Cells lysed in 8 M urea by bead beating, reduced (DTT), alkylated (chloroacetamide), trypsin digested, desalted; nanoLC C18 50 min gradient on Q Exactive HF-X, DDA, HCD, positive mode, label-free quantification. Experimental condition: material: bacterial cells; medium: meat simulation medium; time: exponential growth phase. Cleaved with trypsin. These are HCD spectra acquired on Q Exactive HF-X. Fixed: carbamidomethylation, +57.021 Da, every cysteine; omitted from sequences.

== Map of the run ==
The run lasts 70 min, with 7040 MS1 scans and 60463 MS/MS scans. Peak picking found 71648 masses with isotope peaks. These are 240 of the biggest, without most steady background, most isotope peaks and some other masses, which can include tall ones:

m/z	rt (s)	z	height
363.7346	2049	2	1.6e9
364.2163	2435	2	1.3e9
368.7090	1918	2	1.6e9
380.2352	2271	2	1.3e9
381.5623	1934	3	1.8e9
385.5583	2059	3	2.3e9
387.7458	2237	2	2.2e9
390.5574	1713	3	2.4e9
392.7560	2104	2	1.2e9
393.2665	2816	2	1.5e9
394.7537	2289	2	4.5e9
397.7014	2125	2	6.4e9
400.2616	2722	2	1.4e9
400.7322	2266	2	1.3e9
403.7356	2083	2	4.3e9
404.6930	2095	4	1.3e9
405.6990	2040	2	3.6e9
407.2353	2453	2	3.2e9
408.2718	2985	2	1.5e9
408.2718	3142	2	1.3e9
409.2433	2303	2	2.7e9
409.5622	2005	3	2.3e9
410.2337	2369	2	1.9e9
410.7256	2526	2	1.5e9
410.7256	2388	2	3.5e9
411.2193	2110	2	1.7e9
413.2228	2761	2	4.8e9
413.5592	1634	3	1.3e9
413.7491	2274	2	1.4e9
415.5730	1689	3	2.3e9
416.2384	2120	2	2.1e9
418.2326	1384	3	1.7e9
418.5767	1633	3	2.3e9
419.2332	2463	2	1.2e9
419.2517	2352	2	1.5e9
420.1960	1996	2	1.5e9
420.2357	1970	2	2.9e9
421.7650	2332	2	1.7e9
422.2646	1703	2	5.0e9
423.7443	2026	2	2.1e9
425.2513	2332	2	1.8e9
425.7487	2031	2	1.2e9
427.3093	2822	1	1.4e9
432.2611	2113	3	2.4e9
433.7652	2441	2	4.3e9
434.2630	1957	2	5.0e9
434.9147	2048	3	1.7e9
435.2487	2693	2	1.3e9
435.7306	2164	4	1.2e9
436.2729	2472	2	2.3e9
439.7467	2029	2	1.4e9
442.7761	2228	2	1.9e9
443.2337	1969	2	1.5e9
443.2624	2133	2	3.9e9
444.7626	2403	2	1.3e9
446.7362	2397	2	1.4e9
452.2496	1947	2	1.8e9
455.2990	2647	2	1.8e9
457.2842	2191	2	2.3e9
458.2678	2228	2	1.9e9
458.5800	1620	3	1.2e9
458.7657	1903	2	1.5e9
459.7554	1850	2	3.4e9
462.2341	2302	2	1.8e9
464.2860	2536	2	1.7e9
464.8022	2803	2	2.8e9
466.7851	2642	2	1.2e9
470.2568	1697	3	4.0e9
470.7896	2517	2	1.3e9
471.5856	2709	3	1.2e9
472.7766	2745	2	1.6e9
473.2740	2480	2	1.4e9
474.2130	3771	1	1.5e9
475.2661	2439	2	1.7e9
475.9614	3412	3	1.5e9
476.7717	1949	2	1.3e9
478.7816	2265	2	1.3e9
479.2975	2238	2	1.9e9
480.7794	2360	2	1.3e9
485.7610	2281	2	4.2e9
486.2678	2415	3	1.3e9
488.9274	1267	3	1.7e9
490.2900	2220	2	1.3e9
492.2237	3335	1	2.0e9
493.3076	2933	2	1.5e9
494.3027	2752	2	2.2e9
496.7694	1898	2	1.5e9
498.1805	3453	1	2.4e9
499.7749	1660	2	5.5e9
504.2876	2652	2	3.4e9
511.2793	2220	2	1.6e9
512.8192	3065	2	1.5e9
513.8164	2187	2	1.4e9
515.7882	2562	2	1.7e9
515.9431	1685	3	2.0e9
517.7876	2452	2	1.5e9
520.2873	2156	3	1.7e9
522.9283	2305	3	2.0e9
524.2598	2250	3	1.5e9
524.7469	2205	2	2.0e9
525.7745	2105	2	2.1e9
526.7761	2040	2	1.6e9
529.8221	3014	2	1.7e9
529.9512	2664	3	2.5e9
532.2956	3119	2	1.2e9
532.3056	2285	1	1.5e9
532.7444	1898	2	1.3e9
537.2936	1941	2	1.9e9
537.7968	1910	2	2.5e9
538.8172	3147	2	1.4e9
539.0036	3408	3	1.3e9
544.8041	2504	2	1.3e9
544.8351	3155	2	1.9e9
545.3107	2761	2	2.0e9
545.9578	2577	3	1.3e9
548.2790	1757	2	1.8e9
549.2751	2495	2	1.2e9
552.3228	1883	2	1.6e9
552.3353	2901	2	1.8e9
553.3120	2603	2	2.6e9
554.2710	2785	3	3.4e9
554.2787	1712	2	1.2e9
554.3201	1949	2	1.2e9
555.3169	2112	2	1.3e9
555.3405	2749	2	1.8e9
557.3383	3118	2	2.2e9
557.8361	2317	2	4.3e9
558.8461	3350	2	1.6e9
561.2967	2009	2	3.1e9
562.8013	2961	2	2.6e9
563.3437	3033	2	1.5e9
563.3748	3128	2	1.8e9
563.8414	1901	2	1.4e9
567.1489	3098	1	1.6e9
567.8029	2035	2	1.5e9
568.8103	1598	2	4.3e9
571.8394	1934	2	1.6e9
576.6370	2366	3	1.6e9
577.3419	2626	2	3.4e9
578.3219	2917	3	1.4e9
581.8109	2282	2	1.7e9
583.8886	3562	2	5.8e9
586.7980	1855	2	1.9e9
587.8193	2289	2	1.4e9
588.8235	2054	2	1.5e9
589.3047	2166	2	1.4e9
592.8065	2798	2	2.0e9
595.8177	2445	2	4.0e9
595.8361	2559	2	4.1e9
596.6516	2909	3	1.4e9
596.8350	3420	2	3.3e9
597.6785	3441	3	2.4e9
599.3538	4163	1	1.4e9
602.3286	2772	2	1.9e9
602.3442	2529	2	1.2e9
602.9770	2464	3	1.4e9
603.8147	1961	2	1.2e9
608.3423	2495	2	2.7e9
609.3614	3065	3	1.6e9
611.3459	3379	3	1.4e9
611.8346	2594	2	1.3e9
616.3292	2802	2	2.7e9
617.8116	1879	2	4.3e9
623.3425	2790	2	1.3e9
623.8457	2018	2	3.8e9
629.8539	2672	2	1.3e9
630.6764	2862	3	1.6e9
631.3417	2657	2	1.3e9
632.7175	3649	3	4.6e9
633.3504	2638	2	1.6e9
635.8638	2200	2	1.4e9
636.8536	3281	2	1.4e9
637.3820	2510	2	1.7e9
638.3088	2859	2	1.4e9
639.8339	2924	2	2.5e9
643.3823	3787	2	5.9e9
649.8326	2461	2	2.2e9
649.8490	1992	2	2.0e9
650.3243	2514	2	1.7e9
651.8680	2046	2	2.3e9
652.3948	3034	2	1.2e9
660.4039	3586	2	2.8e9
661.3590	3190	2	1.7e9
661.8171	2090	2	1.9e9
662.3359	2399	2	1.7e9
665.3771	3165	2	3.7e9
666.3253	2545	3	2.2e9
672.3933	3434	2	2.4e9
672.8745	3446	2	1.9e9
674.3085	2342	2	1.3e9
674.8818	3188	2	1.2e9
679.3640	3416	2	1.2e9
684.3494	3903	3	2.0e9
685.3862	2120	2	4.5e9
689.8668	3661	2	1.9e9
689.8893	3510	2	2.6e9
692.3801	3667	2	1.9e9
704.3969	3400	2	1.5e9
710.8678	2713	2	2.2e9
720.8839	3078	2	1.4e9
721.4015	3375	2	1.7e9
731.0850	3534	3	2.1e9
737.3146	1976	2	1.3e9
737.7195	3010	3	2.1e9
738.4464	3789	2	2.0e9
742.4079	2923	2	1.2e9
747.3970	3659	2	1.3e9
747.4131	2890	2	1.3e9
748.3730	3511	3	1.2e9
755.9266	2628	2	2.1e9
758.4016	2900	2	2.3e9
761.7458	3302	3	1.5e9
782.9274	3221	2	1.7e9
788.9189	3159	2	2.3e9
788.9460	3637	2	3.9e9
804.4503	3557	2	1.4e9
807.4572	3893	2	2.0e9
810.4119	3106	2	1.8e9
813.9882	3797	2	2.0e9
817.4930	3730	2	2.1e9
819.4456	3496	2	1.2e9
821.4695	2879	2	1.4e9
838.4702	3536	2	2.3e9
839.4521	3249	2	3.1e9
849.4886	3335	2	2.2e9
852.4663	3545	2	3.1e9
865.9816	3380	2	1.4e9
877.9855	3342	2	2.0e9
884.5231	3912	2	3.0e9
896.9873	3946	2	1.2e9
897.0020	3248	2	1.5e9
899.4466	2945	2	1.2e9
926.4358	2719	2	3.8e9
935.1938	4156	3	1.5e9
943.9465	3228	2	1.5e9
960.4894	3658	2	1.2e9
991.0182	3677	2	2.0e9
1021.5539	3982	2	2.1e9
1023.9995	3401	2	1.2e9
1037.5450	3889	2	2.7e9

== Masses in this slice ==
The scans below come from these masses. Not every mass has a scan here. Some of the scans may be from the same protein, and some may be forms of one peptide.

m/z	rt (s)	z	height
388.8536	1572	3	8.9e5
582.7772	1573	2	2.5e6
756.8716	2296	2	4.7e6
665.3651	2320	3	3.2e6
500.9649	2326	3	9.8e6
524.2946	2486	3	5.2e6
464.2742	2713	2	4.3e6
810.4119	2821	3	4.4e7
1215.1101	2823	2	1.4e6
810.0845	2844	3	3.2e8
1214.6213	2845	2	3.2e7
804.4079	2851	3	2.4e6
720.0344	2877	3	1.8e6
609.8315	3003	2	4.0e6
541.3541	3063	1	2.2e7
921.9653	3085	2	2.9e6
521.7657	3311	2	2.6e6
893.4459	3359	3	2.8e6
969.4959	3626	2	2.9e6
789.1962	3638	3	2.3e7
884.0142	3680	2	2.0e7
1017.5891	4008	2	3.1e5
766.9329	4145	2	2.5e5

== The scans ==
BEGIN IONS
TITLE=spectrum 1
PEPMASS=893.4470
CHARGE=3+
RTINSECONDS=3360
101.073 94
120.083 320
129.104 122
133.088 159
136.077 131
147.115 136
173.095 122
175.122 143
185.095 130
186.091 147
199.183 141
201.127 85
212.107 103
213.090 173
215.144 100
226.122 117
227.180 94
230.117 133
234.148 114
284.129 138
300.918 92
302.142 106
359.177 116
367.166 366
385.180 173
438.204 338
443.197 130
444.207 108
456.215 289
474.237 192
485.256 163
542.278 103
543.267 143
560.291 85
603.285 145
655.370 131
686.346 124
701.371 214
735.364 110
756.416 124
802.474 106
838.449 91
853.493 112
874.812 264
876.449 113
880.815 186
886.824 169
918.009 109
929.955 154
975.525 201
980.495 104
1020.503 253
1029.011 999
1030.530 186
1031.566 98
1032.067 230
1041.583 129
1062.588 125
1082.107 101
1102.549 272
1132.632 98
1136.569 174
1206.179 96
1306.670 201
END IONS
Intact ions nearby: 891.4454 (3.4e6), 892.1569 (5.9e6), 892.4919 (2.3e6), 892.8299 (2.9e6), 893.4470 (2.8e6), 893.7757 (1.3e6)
Annotated peaks: -
Peptide call: no confident match

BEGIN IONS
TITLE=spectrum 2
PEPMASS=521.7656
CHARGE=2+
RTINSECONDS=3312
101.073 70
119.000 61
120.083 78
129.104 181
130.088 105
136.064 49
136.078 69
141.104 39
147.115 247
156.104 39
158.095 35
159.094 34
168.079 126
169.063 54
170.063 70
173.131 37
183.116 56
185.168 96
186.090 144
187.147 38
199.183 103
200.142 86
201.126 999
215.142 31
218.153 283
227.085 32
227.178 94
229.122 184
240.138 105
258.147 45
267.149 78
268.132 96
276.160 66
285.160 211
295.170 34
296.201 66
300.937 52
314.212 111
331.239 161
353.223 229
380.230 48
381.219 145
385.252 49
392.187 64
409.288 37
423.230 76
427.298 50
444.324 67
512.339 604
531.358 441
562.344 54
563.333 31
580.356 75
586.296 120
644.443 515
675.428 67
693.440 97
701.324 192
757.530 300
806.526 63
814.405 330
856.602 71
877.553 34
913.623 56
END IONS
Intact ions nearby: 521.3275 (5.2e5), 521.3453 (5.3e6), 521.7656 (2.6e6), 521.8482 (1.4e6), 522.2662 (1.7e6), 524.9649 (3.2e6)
Annotated peaks: 120.083 -> imm(F) | 129.104 -> y(1)-H2O | 130.088 -> y(1)-NH3 | 136.078 -> imm(Y) | 147.115 -> y(1) | 201.126 -> a(2) | 229.122 -> b(2) | 258.147 -> y(2)-H2O | 276.160 -> y(2) | 314.212 -> a(3) | 392.187 -> internal IDY | 423.230 -> y(3) | 586.296 -> y(4) | 701.324 -> y(5) | 814.405 -> y(6)
Peptide call: DIIDYFEK
Est. probability: 99%
Protein: Cof-type HAD-IIB family hydrolase (BTBSAS_170012, A0A1D2KM66)
Apparently also in the isolation window: QGVILSIIAK/2 at m/z 521.34, with 186.090 -> b(2) | 218.153 -> y(2) | 285.160 -> b(3) | 331.239 -> y(3) | 444.324 -> y(4) | 531.358 -> y(5) | 644.443 -> y(6) | 757.530 -> y(7) | 856.602 -> y(8) | 913.623 -> y(9)

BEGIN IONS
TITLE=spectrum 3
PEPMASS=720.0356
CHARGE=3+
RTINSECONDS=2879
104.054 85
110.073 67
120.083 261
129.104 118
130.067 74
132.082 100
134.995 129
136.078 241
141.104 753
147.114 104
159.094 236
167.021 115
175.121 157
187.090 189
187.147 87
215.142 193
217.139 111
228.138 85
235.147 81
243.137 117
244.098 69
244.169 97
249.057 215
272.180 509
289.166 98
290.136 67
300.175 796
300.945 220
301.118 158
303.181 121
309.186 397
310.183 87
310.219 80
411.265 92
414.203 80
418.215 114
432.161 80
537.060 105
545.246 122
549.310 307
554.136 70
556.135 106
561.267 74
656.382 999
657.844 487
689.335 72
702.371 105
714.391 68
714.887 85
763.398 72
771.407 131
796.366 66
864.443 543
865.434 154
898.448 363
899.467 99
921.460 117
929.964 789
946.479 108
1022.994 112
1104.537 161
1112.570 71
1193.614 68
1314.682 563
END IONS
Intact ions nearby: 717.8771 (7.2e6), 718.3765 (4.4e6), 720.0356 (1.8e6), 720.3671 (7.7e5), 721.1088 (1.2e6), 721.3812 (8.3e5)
Annotated peaks: 104.054 -> imm(M) | 159.094 -> imm(W) | 175.121 -> y(1) | 272.180 -> a(2) | 300.175 -> b(2) | 301.118 -> internal GEN | 303.181 -> y(2) | 411.265 -> internal LPIS | 414.203 -> internal GENL | 432.161 -> internal MGEN | 561.267 -> y(4) | 657.844 -> y(11)^2 | 689.335 -> y(5) | 714.391 -> y(12)^2 | 714.887 -> y(12)^2 M+1 | 771.407 -> y(13)^2 | 864.443 -> y(15)^2 | 929.964 -> y(16)^2 | 946.479 -> y(7) | 1104.537 -> y(9) | 1314.682 -> y(11)
Peptide call: IWMGENLPISAEKQEEQR
Est. probability: 99%
Protein: MEKHLA domain-containing protein (CNY62_05715, A0A291BXK8)

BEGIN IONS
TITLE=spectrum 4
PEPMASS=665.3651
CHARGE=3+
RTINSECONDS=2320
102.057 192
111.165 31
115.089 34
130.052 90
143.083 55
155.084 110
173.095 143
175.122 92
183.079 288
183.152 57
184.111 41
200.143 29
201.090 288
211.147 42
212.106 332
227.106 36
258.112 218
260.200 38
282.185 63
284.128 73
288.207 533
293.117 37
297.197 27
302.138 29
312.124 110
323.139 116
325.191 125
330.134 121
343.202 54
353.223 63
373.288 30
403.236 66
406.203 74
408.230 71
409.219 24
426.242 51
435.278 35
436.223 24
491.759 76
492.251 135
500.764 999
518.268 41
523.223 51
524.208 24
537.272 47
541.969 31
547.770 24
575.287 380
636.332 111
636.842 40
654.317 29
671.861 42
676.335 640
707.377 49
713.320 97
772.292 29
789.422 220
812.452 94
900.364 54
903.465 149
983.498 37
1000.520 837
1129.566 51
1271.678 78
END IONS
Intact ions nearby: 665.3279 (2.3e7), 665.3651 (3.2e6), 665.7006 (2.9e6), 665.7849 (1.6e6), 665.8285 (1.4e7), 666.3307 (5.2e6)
Annotated peaks: 115.089 -> a(2) | 143.083 -> b(2) | 258.112 -> b(3) | 671.861 -> y(14)^2 | 707.377 -> y(15)^2 | 812.452 -> y(17)^2 | 1271.678 -> y(13)
Peptide call: AADLPIAAPSANTSGKPSPTK
Est. probability: 90%
Protein: Threonylcarbamoyl-AMP synthase (CNY62_06860, A0A1D2LBU3)
Apparently also in the isolation window: EAEPNLTGDDIR/2 at m/z 665.33, with 175.122 -> y(1) | 201.090 -> b(2) | 288.207 -> y(2) | 330.134 -> b(3) | 403.236 -> y(3) | 518.268 -> y(4) | 575.287 -> y(5) | 654.317 -> b(6) | 676.335 -> y(6) | 789.422 -> y(7) | 903.465 -> y(8) | 1000.520 -> y(9) | 1129.566 -> y(10)

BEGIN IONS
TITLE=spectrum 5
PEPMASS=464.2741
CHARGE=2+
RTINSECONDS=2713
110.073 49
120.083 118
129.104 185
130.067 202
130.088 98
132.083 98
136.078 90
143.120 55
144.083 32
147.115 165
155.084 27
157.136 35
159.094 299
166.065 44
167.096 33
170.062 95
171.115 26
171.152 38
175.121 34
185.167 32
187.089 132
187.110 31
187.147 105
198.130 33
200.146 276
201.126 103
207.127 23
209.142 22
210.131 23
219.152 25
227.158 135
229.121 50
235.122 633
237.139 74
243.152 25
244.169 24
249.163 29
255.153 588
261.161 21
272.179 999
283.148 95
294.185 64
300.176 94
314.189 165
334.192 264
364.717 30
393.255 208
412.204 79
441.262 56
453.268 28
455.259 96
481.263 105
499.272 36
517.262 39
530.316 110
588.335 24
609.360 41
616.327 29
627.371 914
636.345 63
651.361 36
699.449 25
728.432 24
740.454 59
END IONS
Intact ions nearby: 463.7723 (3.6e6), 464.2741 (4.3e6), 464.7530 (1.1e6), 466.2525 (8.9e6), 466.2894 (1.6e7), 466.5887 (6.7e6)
Annotated peaks: 110.073 -> imm(H) | 120.083 -> imm(F) | 129.104 -> y(1)-H2O | 130.088 -> y(1)-NH3 | 147.115 -> y(1) | 159.094 -> imm(W) | 207.127 -> internal PH-CO | 209.142 -> internal HV-CO | 235.122 -> internal PH | 237.139 -> internal HV | 272.179 -> a(2) | 294.185 -> y(2) | 300.176 -> b(2) | 314.189 -> y(5)^2 | 334.192 -> internal PHV | 393.255 -> y(3) | 455.259 -> prec-NH3^2 | 481.263 -> internal PHVF | 530.316 -> y(4) | 627.371 -> y(5) | 740.454 -> y(6)
Peptide call: WLPHVFK picked at isotope +1
Est. probability: 99%
Protein: LysR family transcriptional regulator (ccpC, A0A1D2JZU7)

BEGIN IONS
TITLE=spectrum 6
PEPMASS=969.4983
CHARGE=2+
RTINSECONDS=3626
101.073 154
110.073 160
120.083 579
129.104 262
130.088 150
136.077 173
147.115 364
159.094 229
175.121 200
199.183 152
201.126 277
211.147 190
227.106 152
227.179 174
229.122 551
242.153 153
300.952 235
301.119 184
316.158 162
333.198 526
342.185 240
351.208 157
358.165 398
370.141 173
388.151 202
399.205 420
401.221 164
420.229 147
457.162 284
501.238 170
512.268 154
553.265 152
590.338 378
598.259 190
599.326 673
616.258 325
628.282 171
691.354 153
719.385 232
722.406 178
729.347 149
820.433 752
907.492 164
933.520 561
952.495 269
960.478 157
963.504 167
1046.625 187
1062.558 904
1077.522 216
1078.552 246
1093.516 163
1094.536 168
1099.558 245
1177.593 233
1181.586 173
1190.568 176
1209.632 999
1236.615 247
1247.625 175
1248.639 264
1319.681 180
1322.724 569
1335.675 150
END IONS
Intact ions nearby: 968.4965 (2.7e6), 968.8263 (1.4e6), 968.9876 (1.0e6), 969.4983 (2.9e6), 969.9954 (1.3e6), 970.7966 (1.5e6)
Annotated peaks: 101.073 -> imm(Q) | 120.083 -> imm(F) | 129.104 -> y(1)-H2O | 130.088 -> y(1)-NH3 | 147.115 -> y(1) | 159.094 -> imm(W) | 201.126 -> a(2) | 229.122 -> b(2) | 242.153 -> internal QL | 301.119 -> internal N[Deamidated]GQ | 316.158 -> b(3) | 333.198 -> y(2) | 388.151 -> internal SN[Deamidated]GQ | 590.338 -> y(5) | 598.259 -> b(6)-H2O | 719.385 -> y(6) | 729.347 -> b(7) | 820.433 -> y(7) | 933.520 -> y(8) | 960.478 -> prec-H2O^2 | 1062.558 -> y(9) | 1209.632 -> y(10) | 1322.724 -> y(11)
Peptide call: IDSN[Deamidated]GQLFEITEGSIWK
Est. probability: 95%
Protein: MEKHLA domain-containing protein (CNY62_05715, A0A291BXK8)

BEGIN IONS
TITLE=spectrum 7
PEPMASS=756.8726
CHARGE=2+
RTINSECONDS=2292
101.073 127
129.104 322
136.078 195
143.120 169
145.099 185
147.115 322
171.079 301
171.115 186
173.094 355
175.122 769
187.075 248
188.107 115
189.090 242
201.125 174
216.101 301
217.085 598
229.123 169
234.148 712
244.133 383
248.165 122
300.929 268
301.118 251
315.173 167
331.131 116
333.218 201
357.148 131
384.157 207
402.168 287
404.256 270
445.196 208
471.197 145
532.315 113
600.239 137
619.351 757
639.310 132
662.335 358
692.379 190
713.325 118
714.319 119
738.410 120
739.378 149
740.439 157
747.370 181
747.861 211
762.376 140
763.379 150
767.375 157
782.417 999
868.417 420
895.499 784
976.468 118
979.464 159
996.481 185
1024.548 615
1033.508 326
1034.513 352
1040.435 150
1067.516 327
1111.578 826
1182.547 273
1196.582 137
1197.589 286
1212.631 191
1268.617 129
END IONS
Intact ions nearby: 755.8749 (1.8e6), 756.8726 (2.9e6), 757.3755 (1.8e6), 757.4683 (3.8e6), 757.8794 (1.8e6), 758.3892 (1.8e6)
Annotated peaks: 101.073 -> imm(Q) | 129.104 -> y(1)-H2O | 136.078 -> imm(Y) | 143.120 -> internal AV-CO | 147.115 -> y(1) | 171.079 -> internal TS-H2O | 171.115 -> internal AV | 187.075 -> b(2) | 188.107 -> internal NT-CO | 189.090 -> internal TS | 216.101 -> internal NT | 217.085 -> internal SE | 234.148 -> y(2) | 301.118 -> b(3) | 331.131 -> internal DNT | 333.218 -> y(3) | 384.157 -> b(4)-H2O | 402.168 -> b(4) | 404.256 -> y(4) | 532.315 -> y(5) | 600.239 -> b(6)-H2O | 619.351 -> y(6) | 713.325 -> b(7)-H2O | 747.861 -> prec-H2O^2 | 782.417 -> y(7) | 895.499 -> y(8) | 1024.548 -> y(9) | 1111.578 -> y(10) | 1212.631 -> y(11)
Peptide call: ADNTSELYSQAVSK
Est. probability: 99%
Protein: Small ribosomal subunit protein bS20 (rpsT, A0A1D2LFN6)

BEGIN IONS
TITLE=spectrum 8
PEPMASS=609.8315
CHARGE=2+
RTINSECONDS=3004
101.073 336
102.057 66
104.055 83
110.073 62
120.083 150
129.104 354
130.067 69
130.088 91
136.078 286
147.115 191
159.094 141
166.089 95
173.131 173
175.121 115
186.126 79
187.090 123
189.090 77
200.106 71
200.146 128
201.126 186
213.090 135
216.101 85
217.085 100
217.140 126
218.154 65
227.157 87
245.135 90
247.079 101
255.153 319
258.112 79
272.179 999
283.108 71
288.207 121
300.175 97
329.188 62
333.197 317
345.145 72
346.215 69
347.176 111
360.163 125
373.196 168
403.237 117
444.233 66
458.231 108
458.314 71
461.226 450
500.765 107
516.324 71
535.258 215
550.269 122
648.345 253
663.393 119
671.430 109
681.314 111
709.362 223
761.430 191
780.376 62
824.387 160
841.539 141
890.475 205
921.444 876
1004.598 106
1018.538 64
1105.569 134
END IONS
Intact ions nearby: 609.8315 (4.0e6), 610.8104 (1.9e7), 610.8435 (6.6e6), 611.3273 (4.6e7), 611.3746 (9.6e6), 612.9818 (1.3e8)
Annotated peaks: 101.073 -> imm(Q) | 102.057 -> imm(E) | 129.104 -> y(1)-H2O | 130.088 -> y(1)-NH3 | 147.115 -> y(1) | 159.094 -> imm(W) | 173.131 -> a(2) | 201.126 -> b(2) | 329.188 -> b(3) | 333.197 -> y(2) | 345.145 -> internal SQE | 458.231 -> b(4) | 500.765 -> y(8)-H2O^2 | 535.258 -> y(4) | 648.345 -> y(5) | 761.430 -> y(6) | 890.475 -> y(7) | 1018.538 -> y(8) | 1105.569 -> y(9)
Peptide call: LSQEILSDWK
Est. probability: 99%
Protein: Inositol 2-dehydrogenase/D-chiro-inositol 3-dehydrogenase (iolG, A0A2X0QQ73)

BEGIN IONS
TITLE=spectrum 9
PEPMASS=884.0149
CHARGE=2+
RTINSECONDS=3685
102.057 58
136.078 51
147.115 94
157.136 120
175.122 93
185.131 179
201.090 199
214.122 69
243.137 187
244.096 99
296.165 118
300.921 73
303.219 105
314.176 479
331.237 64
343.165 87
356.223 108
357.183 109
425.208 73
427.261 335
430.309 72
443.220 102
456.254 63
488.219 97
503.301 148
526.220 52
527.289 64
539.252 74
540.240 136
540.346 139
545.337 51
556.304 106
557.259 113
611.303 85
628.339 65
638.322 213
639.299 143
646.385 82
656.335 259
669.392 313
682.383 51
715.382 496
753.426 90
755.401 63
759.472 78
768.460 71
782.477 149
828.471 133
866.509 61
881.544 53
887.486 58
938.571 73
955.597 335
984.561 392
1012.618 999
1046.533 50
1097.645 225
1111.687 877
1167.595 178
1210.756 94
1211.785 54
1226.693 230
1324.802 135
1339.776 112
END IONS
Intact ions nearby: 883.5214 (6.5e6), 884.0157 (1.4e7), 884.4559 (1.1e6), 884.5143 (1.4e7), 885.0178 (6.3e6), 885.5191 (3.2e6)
Annotated peaks: 102.057 -> a(1) | 147.115 -> y(1) | 157.136 -> internal AL-CO | 185.131 -> internal AL | 201.090 -> b(2) | 214.122 -> internal NV | 243.137 -> internal LE | 244.096 -> internal EN | 296.165 -> b(3)-H2O | 314.176 -> b(3) | 331.237 -> y(3) | 343.165 -> internal ENV | 357.183 -> internal LEN | 425.208 -> b(4)-H2O | 430.309 -> y(4) | 443.220 -> b(4) | 456.254 -> internal LENV | 539.252 -> b(5)-H2O | 540.240 -> b(5)-NH3 | 545.337 -> y(5) | 557.259 -> b(5) | 628.339 -> a(6) | 638.322 -> b(6)-H2O | 646.385 -> y(6) | 656.335 -> b(6) | 755.401 -> b(7) | 759.472 -> y(7) | 938.571 -> y(9)-NH3 | 955.597 -> y(9) | 1012.618 -> y(10) | 1111.687 -> y(11) | 1210.756 -> y(12) | 1324.802 -> y(13)
Peptide call: EALENVVGPVLTDVALK
Est. probability: 99%
Protein: Threonylcarbamoyl-AMP synthase (CNY62_06860, A0A1D2LBU3)

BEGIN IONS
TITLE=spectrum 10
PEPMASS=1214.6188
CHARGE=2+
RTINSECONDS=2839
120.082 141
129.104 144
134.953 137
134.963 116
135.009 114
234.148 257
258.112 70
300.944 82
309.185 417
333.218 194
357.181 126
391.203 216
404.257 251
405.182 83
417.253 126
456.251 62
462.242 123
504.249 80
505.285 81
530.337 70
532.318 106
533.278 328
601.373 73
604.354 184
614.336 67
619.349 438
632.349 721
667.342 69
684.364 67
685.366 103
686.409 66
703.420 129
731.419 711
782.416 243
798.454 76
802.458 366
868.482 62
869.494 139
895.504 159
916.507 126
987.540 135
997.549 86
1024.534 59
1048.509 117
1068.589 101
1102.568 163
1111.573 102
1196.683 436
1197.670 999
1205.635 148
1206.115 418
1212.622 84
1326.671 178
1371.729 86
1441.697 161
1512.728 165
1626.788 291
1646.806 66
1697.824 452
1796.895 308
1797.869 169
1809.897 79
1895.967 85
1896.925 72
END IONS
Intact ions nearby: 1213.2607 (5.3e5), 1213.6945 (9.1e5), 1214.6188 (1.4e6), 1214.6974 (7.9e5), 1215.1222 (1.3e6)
Relative to scan 7, the neutral mass is about 915.49 Da heavier. Recurring here: scan 7's y(4), y(5), y(6), y(7), y(8), y(9), y(10) and y(11). Shifted by that mass: scan 7's b(2) to 1102.568 (b(11) here).
Annotated peaks: 120.082 -> imm(F) | 129.104 -> y(1)-H2O | 234.148 -> y(2) | 258.112 -> internal DAA | 333.218 -> y(3) | 357.181 -> internal DAAV | 391.203 -> b(3) | 404.257 -> y(4) | 405.182 -> internal FDAA | 462.242 -> b(4) | 505.285 -> a(5) | 532.318 -> y(5) | 533.278 -> b(5) | 604.354 -> a(6) | 614.336 -> b(6)-H2O | 619.349 -> y(6) | 632.349 -> b(6) | 703.420 -> a(7) | 731.419 -> b(7) | 782.416 -> y(7) | 802.458 -> b(8) | 895.504 -> y(8) | 916.507 -> b(9) | 987.540 -> b(10) | 1024.534 -> y(9) | 1048.509 -> b(20)^2 | 1102.568 -> b(11) | 1111.573 -> y(10) | 1206.115 -> prec-NH3^2 | 1212.622 -> y(11) | 1326.671 -> y(12) | 1441.697 -> y(13) | 1512.728 -> y(14) | 1626.788 -> y(15) | 1697.824 -> y(16) | 1796.895 -> y(17) | 1809.897 -> b(17) | 1895.967 -> y(18) | 1896.925 -> b(18)
Peptide call: KFDAAVVANADNTSELYSQAVSK
Est. probability: 99%
Protein: Small ribosomal subunit protein bS20 (rpsT, A0A1D2LFN6)

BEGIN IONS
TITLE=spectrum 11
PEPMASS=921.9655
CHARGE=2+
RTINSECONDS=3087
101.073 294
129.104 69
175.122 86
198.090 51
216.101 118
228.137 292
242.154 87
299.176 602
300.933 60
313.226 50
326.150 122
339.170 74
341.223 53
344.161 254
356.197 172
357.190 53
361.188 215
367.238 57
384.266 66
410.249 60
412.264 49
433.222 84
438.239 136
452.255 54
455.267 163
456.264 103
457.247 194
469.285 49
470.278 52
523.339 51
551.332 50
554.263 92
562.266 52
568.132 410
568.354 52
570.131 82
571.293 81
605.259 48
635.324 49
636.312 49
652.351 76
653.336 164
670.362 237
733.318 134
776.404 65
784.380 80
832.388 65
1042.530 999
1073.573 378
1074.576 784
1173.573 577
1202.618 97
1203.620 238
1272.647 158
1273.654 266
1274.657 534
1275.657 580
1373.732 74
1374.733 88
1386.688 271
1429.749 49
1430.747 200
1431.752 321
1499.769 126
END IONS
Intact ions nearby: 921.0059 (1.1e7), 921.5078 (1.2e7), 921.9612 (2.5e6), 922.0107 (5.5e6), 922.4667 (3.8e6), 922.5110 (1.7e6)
Annotated peaks: 101.073 -> imm(Q) | 175.122 -> y(1) | 198.090 -> b(2)-H2O | 216.101 -> b(2) | 326.150 -> b(3)-H2O | 341.223 -> internal LVQ | 344.161 -> b(3) | 356.197 -> internal QLN | 361.188 -> y(3) | 455.267 -> internal QLNV | 457.247 -> b(4) | 554.263 -> b(5)-NH3 | 571.293 -> b(5) | 605.259 -> y(5) | 652.351 -> b(6)-H2O | 653.336 -> b(6)-NH3 | 670.362 -> b(6) | 733.318 -> y(6) | 784.380 -> b(7)-NH3 | 832.388 -> y(7) | 1042.530 -> y(9) | 1173.573 -> y(10) | 1272.647 -> y(11) | 1386.688 -> y(12) | 1499.769 -> y(13)
Peptide call: NTQLNVMPLVQEDGER
Est. probability: 99%
Protein: LysR family transcriptional regulator (ccpC, A0A1D2JZU7)

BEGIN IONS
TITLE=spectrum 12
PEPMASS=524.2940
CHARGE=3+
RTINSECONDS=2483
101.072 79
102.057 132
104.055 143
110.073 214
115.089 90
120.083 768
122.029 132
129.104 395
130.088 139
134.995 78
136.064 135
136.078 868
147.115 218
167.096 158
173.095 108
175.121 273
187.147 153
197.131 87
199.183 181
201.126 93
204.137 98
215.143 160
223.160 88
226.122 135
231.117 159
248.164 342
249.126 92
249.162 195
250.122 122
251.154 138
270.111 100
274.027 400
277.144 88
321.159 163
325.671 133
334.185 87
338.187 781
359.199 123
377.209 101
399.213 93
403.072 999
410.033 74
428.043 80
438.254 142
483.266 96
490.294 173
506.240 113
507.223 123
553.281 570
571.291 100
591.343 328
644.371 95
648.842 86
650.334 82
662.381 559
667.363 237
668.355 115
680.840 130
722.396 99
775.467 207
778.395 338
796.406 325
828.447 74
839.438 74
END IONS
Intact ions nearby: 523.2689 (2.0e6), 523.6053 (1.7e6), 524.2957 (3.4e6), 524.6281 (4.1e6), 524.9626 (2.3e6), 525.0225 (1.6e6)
Annotated peaks: 101.072 -> imm(Q) | 102.057 -> a(1) | 129.104 -> y(1)-H2O | 130.088 -> y(1)-NH3 | 147.115 -> y(1) | 248.164 -> y(2) | 277.144 -> b(5)-H2O^2 | 325.671 -> b(6)-H2O^2 | 359.199 -> y(3)-H2O | 377.209 -> y(3) | 438.254 -> b(4)-H2O | 490.294 -> y(4) | 553.281 -> b(5)-H2O | 571.291 -> b(5) | 591.343 -> y(5) | 644.371 -> y(6)-H2O | 650.334 -> b(6)-H2O | 662.381 -> y(6) | 775.467 -> y(7) | 778.395 -> b(7)-H2O | 796.406 -> b(7)
Peptide call: EGLRDPQIATLETK
Est. probability: 99%
Protein: Inositol 2-dehydrogenase/D-chiro-inositol 3-dehydrogenase (iolG, A0A2X0QQ73)

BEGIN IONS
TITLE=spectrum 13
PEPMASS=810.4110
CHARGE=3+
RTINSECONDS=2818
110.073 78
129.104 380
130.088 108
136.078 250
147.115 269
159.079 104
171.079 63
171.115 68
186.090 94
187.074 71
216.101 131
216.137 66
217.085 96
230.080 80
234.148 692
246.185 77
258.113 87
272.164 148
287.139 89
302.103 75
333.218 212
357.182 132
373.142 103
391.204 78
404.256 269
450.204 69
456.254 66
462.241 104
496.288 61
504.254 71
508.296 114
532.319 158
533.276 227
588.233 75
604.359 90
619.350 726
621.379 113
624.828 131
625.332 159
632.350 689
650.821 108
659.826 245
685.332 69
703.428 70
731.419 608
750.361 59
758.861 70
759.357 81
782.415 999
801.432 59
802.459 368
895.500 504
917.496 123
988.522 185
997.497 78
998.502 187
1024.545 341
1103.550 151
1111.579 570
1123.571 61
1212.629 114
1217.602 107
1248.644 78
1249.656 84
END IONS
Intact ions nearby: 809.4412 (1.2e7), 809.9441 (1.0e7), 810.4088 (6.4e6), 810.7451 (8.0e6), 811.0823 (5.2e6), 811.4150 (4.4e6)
Compared with scan 10, this peptide measures about 0.99 Da heavier. The peaks in common include scan 10's y(4), y(5), y(6), y(7), y(8), y(9), y(10) and y(11). Moved by the same mass: that scan's b(10) to 988.522, b(11) to 1103.550.
Annotated peaks: 129.104 -> y(1)-H2O | 130.088 -> y(1)-NH3 | 136.078 -> imm(Y) | 147.115 -> y(1) | 159.079 -> internal DA-CO | 171.115 -> internal AV | 187.074 -> internal DA | 216.101 -> internal NT | 216.137 -> y(2)-H2O | 217.085 -> internal SE | 230.080 -> internal DN | 234.148 -> y(2) | 258.113 -> internal DAA | 287.139 -> internal SQA | 302.103 -> internal N[Deamidated]AD | 333.218 -> y(3) | 357.182 -> internal DAAV | 373.142 -> internal AN[Deamidated]AD | 391.204 -> b(3) | 404.256 -> y(4) | 450.204 -> internal YSQA | 462.241 -> b(4) | 532.319 -> y(5) | 533.276 -> b(5) | 619.350 -> y(6) | 632.350 -> b(6) | 650.821 -> b(13)-H2O^2 | 659.826 -> b(13)^2 | 703.428 -> a(7) | 731.419 -> b(7) | 758.861 -> b(15)-H2O^2 | 759.357 -> b(15)-NH3^2 | 782.415 -> y(7) | 802.459 -> b(8) | 895.500 -> y(8) | 988.522 -> b(10) | 1024.545 -> y(9) | 1103.550 -> b(11) | 1111.579 -> y(10) | 1212.629 -> y(11) | 1217.602 -> b(12)
Peptide call: KFDAAVVAN[Deamidated]ADNTSELYSQAVSK
Est. probability: 99%
Protein: Small ribosomal subunit protein bS20 (rpsT, A0A1D2LFN6)

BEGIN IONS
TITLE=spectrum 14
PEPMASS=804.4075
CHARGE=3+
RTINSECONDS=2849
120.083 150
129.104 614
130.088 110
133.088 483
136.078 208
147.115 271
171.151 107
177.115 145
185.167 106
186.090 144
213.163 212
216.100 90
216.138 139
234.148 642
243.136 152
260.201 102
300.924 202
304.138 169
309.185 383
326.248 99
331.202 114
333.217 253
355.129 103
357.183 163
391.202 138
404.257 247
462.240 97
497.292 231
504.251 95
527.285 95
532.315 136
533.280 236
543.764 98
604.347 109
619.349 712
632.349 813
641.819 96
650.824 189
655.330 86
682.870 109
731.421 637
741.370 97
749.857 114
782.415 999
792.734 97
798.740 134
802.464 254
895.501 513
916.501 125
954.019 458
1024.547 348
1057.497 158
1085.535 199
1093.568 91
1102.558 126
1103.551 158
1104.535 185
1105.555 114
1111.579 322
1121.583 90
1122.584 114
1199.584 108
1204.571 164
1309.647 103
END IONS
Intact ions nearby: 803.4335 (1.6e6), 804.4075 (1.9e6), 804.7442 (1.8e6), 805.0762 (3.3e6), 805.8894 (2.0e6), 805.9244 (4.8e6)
Relative to scan 10, this peptide measures about 17.02 Da lighter. Recurring here: scan 10's y(3), y(4), y(5), y(6), y(7), y(8), y(9) and y(10). Shifted by that mass: that scan's y(12) to 1309.647.
Annotated peaks: 120.083 -> imm(F) | 129.104 -> y(1)-H2O | 130.088 -> y(1)-NH3 | 136.078 -> imm(Y) | 147.115 -> y(1) | 186.090 -> internal AN | 216.100 -> internal SQ | 216.138 -> y(2)-H2O | 234.148 -> y(2) | 243.136 -> internal EL | 333.217 -> y(3) | 357.183 -> internal DAAV | 391.202 -> b(3) | 404.257 -> y(4) | 462.240 -> b(4) | 532.315 -> y(5) | 533.280 -> b(5) | 619.349 -> y(6) | 632.349 -> b(6) | 641.819 -> b(13)-H2O^2 | 650.824 -> b(13)^2 | 655.330 -> y(12)^2 | 731.421 -> b(7) | 749.857 -> b(15)-H2O^2 | 782.415 -> y(7) | 802.464 -> b(8) | 895.501 -> y(8) | 916.501 -> b(9) | 1024.547 -> y(9) | 1085.535 -> b(11)-NH3 | 1093.568 -> y(10)-H2O | 1102.558 -> b(11) | 1111.579 -> y(10) | 1199.584 -> b(12) | 1309.647 -> y(12)
Peptide call: KFDAAVVANADN[Ammonia-loss]TSELYSQAVSK
Est. probability: 70%
Next best: anything else (prob. 30%)
Protein: Small ribosomal subunit protein bS20 (rpsT, A0A1D2LFN6), if the peptide is right

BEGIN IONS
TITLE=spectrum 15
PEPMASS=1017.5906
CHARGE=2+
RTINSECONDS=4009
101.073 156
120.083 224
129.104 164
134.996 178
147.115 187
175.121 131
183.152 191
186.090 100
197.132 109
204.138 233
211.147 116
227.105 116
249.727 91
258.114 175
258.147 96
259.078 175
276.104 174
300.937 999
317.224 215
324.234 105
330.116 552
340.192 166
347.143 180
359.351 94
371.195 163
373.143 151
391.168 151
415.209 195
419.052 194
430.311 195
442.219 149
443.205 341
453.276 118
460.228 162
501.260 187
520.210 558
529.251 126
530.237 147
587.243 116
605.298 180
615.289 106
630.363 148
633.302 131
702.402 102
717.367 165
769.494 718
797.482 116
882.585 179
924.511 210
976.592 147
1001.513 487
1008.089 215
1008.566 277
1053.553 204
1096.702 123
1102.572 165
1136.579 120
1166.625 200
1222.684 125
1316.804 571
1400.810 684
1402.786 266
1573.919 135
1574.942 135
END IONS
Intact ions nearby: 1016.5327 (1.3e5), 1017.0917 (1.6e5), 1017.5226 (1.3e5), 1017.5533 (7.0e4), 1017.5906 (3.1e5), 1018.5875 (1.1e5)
Annotated peaks: 101.073 -> a(1) | 129.104 -> y(1)-H2O | 147.115 -> y(1) | 204.138 -> y(2) | 258.147 -> internal LSG | 259.078 -> b(2)-NH3 | 276.104 -> b(2) | 317.224 -> y(3) | 324.234 -> internal ILP | 330.116 -> b(3)-NH3 | 340.192 -> internal LPE | 347.143 -> b(3) | 430.311 -> y(4) | 442.219 -> b(4)-H2O | 443.205 -> b(4)-NH3 | 453.276 -> internal ILPE | 460.228 -> b(4) | 529.251 -> b(5)-H2O | 530.237 -> b(5)-NH3 | 717.367 -> b(7) | 769.494 -> y(7) | 882.585 -> y(8) | 1008.089 -> prec-H2O^2 | 1008.566 -> prec-NH3^2 | 1096.702 -> y(10) | 1316.804 -> y(12) | 1573.919 -> y(15)
Peptide call: QM[Oxidation]ALSGIGYTILPELIIGK picked at isotope +1
Est. probability: 99%
Protein: LysR family transcriptional regulator (ccpC, A0A1D2JZU7)

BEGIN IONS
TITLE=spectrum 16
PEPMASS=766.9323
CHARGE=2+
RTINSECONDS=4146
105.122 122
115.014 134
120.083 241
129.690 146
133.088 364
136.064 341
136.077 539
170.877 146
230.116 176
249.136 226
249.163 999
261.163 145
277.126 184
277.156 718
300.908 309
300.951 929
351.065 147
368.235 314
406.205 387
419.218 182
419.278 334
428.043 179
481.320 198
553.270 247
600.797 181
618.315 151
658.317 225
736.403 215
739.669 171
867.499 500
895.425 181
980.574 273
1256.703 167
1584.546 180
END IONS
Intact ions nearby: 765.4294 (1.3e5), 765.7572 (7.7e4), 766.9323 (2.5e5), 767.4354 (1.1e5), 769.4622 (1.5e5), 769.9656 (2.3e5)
Annotated peaks: 120.083 -> imm(F) | 136.077 -> imm(Y) | 249.163 -> a(2) | 261.163 -> internal FI | 277.156 -> b(2) | 368.235 -> y(3) | 406.205 -> b(3) | 481.320 -> y(4) | 553.270 -> b(4) | 867.499 -> y(8) | 980.574 -> y(9) | 1256.703 -> y(11)
Peptide call: YLEFISDAIIHVL
Est. probability: 99%
Protein: Myoglobin (MB, P68082, Equus caballus), a common contaminant

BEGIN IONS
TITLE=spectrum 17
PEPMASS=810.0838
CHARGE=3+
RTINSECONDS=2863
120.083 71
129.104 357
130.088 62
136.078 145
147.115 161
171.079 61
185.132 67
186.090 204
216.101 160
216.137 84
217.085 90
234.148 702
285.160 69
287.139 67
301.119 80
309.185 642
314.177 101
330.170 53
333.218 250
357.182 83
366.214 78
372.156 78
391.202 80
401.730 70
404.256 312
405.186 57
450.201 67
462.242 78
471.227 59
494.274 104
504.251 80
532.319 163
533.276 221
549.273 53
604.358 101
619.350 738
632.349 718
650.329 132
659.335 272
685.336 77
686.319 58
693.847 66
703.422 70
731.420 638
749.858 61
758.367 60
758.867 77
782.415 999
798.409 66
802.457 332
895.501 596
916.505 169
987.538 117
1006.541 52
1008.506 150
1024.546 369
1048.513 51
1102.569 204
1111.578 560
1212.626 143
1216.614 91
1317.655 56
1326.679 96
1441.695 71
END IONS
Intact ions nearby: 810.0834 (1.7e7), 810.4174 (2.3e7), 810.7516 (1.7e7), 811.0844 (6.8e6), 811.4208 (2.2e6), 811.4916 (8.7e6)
The same neutral mass as scan 10, in a different charge state and at about the same time. Recurring here: scan 10's y(6), y(7), y(8), y(9), y(10), y(11), y(12) and y(13).
Annotated peaks: 120.083 -> imm(F) | 129.104 -> y(1)-H2O | 130.088 -> y(1)-NH3 | 136.078 -> imm(Y) | 147.115 -> y(1) | 186.090 -> internal AN | 216.101 -> internal NT | 216.137 -> y(2)-H2O | 217.085 -> internal SE | 234.148 -> y(2) | 285.160 -> internal VAN | 287.139 -> internal SQA | 301.119 -> internal NAD | 330.170 -> internal SEL | 333.218 -> y(3) | 357.182 -> internal DAAV | 366.214 -> b(7)^2 | 372.156 -> internal ANAD | 391.202 -> b(3) | 401.730 -> b(8)^2 | 404.256 -> y(4) | 405.186 -> internal FDAA | 462.242 -> b(4) | 494.274 -> b(10)^2 | 532.319 -> y(5) | 533.276 -> b(5) | 604.358 -> a(6) | 619.350 -> y(6) | 632.349 -> b(6) | 650.329 -> b(13)-H2O^2 | 659.335 -> b(13)^2 | 693.847 -> b(14)-H2O^2 | 703.422 -> a(7) | 731.420 -> b(7) | 758.367 -> b(15)-H2O^2 | 758.867 -> b(15)-NH3^2 | 782.415 -> y(7) | 802.457 -> b(8) | 895.501 -> y(8) | 916.505 -> b(9) | 987.538 -> b(10) | 1006.541 -> y(9)-H2O | 1024.546 -> y(9) | 1048.513 -> b(20)^2 | 1102.569 -> b(11) | 1111.578 -> y(10) | 1212.626 -> y(11) | 1216.614 -> b(12) | 1317.655 -> b(13) | 1326.679 -> y(12) | 1441.695 -> y(13)
Peptide call: KFDAAVVANADNTSELYSQAVSK
Est. probability: 99%
Protein: Small ribosomal subunit protein bS20 (rpsT, A0A1D2LFN6)

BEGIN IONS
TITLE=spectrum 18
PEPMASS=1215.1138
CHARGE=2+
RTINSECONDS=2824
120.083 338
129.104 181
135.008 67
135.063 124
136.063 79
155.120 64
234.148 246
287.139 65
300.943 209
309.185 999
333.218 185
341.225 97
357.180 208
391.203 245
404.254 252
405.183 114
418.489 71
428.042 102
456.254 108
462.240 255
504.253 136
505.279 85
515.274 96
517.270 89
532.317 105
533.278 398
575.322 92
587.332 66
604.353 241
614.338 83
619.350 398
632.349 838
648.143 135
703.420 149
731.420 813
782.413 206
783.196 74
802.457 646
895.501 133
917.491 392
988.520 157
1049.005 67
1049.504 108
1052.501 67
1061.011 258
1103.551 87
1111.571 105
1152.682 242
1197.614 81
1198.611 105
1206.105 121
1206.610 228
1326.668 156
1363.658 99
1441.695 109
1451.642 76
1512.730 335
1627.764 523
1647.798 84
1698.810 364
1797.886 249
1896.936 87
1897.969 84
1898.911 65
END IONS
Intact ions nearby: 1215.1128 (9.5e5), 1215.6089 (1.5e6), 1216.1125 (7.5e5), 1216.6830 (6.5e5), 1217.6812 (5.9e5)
Same neutral mass as scan 13, at another charge and at about the same time. Shared peaks include scan 13's y(2), y(3), y(4), y(5), y(6), y(7), y(8) and y(10).
Annotated peaks: 120.083 -> imm(F) | 129.104 -> y(1)-H2O | 234.148 -> y(2) | 287.139 -> internal SQA | 333.218 -> y(3) | 341.225 -> internal AAVV | 357.180 -> internal DAAV | 391.203 -> b(3) | 404.254 -> y(4) | 405.183 -> internal FDAA | 462.240 -> b(4) | 515.274 -> b(5)-H2O | 532.317 -> y(5) | 533.278 -> b(5) | 604.353 -> a(6) | 614.338 -> b(6)-H2O | 619.350 -> y(6) | 632.349 -> b(6) | 703.420 -> a(7) | 731.420 -> b(7) | 782.413 -> y(7) | 802.457 -> b(8) | 895.501 -> y(8) | 917.491 -> b(9) | 988.520 -> b(10) | 1049.005 -> b(20)^2 | 1049.504 -> b(20)^2 M+1 | 1103.551 -> b(11) | 1111.571 -> y(10) | 1206.105 -> prec-H2O^2 | 1206.610 -> prec-NH3^2 | 1326.668 -> y(12) | 1441.695 -> y(13) | 1512.730 -> y(14) | 1627.764 -> y(15) | 1647.798 -> b(16) | 1698.810 -> y(16) | 1797.886 -> y(17) | 1896.936 -> y(18)
Peptide call: KFDAAVVAN[Deamidated]ADNTSELYSQAVSK
Est. probability: 99%
Protein: Small ribosomal subunit protein bS20 (rpsT, A0A1D2LFN6)

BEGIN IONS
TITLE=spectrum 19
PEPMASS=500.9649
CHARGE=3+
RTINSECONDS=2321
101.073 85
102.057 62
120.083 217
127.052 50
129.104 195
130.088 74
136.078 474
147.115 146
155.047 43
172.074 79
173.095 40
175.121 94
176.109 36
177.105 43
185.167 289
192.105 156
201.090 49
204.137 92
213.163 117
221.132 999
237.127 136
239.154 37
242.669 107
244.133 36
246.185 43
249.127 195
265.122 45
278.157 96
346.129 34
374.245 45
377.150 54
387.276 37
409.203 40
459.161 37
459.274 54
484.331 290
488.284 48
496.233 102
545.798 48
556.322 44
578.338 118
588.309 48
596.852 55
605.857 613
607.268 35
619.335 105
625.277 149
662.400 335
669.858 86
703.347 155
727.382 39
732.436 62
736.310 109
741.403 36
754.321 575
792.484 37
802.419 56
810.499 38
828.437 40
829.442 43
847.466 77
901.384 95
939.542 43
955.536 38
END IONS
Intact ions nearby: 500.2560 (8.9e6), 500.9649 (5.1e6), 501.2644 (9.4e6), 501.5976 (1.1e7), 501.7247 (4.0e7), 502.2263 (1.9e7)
Annotated peaks: -
Peptide call: no reliable match

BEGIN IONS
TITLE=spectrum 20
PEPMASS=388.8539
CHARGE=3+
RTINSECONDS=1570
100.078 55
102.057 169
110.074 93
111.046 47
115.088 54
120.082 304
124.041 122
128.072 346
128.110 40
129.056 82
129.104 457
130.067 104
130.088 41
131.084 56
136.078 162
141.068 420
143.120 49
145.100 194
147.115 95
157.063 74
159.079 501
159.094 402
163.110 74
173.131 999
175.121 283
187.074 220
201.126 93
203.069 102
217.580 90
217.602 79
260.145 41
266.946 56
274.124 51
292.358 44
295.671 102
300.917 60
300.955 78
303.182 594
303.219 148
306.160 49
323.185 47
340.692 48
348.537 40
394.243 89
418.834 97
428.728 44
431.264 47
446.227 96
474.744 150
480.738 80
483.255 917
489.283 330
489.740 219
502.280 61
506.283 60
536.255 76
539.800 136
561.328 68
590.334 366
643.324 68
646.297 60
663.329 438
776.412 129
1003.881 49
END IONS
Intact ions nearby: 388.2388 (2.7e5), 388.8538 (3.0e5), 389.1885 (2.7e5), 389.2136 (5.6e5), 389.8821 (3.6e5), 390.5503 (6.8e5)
Annotated peaks: 102.057 -> imm(E) | 159.079 -> a(2) | 159.094 -> imm(W) | 175.121 -> y(1) | 187.074 -> b(2) | 295.671 -> y(5)^2 | 303.219 -> y(2) | 446.227 -> y(7)^2 | 480.738 -> y(8)-H2O^2 | 489.283 -> y(4) | 489.740 -> y(8)^2 | 590.334 -> y(5) | 776.412 -> y(6)
Peptide call: GESDWTGEKR
Est. probability: 99%
Protein: LysR family transcriptional regulator (ccpC, A0A1D2JZU7)

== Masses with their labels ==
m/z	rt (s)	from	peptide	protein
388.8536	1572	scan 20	GESDWTGEKR	ccpC
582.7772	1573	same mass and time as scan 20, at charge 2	GESDWTGEKR	ccpC
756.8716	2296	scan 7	ADNTSELYSQAVSK	rpsT
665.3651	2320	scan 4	AADLPIAAPSANTSGKPSPTK	Threonylcarbamoyl-AMP synthase (A0A1D2LBU3)
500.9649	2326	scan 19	unassigned	-
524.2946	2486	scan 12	EGLRDPQIATLETK	iolG
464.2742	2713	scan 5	WLPHVFK picked at isotope +1	ccpC
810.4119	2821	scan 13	KFDAAVVAN[Deamidated]ADNTSELYSQAVSK	rpsT
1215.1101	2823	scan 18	KFDAAVVAN[Deamidated]ADNTSELYSQAVSK	rpsT
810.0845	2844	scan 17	KFDAAVVANADNTSELYSQAVSK	rpsT
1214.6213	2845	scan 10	KFDAAVVANADNTSELYSQAVSK	rpsT
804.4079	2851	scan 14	KFDAAVVANADN[Ammonia-loss]TSELYSQAVSK (uncertain)	rpsT, if the peptide is right
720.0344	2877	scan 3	IWMGENLPISAEKQEEQR	MEKHLA domain-containing protein (A0A291BXK8)
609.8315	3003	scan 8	LSQEILSDWK	iolG
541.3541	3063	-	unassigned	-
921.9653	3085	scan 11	NTQLNVMPLVQEDGER	ccpC
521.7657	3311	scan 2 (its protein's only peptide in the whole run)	DIIDYFEK	Cof-type HAD-IIB family hydrolase (A0A1D2KM66) (rests on one peptide)
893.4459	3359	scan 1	unassigned	-
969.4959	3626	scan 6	IDSN[Deamidated]GQLFEITEGSIWK	MEKHLA domain-containing protein (A0A291BXK8)
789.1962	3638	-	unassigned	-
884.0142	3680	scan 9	EALENVVGPVLTDVALK	Threonylcarbamoyl-AMP synthase (A0A1D2LBU3)
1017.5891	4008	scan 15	QM[Oxidation]ALSGIGYTILPELIIGK picked at isotope +1	ccpC
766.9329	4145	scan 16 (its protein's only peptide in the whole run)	YLEFISDAIIHVL	MB of Equus caballus, a contaminant (rests on one peptide)

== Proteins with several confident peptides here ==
- Scans 3 and 6: 2 peptides of MEKHLA domain-containing protein (CNY62_05715, A0A291BXK8). These scans cover residues 22-39 and 118-134 of its 159 residues.
- Scans 4 and 9: 2 peptides of Threonylcarbamoyl-AMP synthase (CNY62_06860, A0A1D2LBU3). These scans cover residues 138-158 and 206-222 of its 349 residues.
- Scans 5, 11, 15 and 20: 4 peptides of LysR family transcriptional regulator (ccpC, A0A1D2JZU7). These scans cover residues 105-111, 148-157 and 223-257 of its 296 residues.
- Scans 7, 10, 13, 17 and 18: 2 peptides of Small ribosomal subunit protein bS20 (rpsT, A0A1D2LFN6). These scans cover residues 34-56 of its 84 residues. Scan 14 may belong here too.
- Scans 8 and 12: 2 peptides of Inositol 2-dehydrogenase/D-chiro-inositol 3-dehydrogenase (iolG, A0A2X0QQ73). These scans cover residues 205-218 and 264-273 of its 337 residues.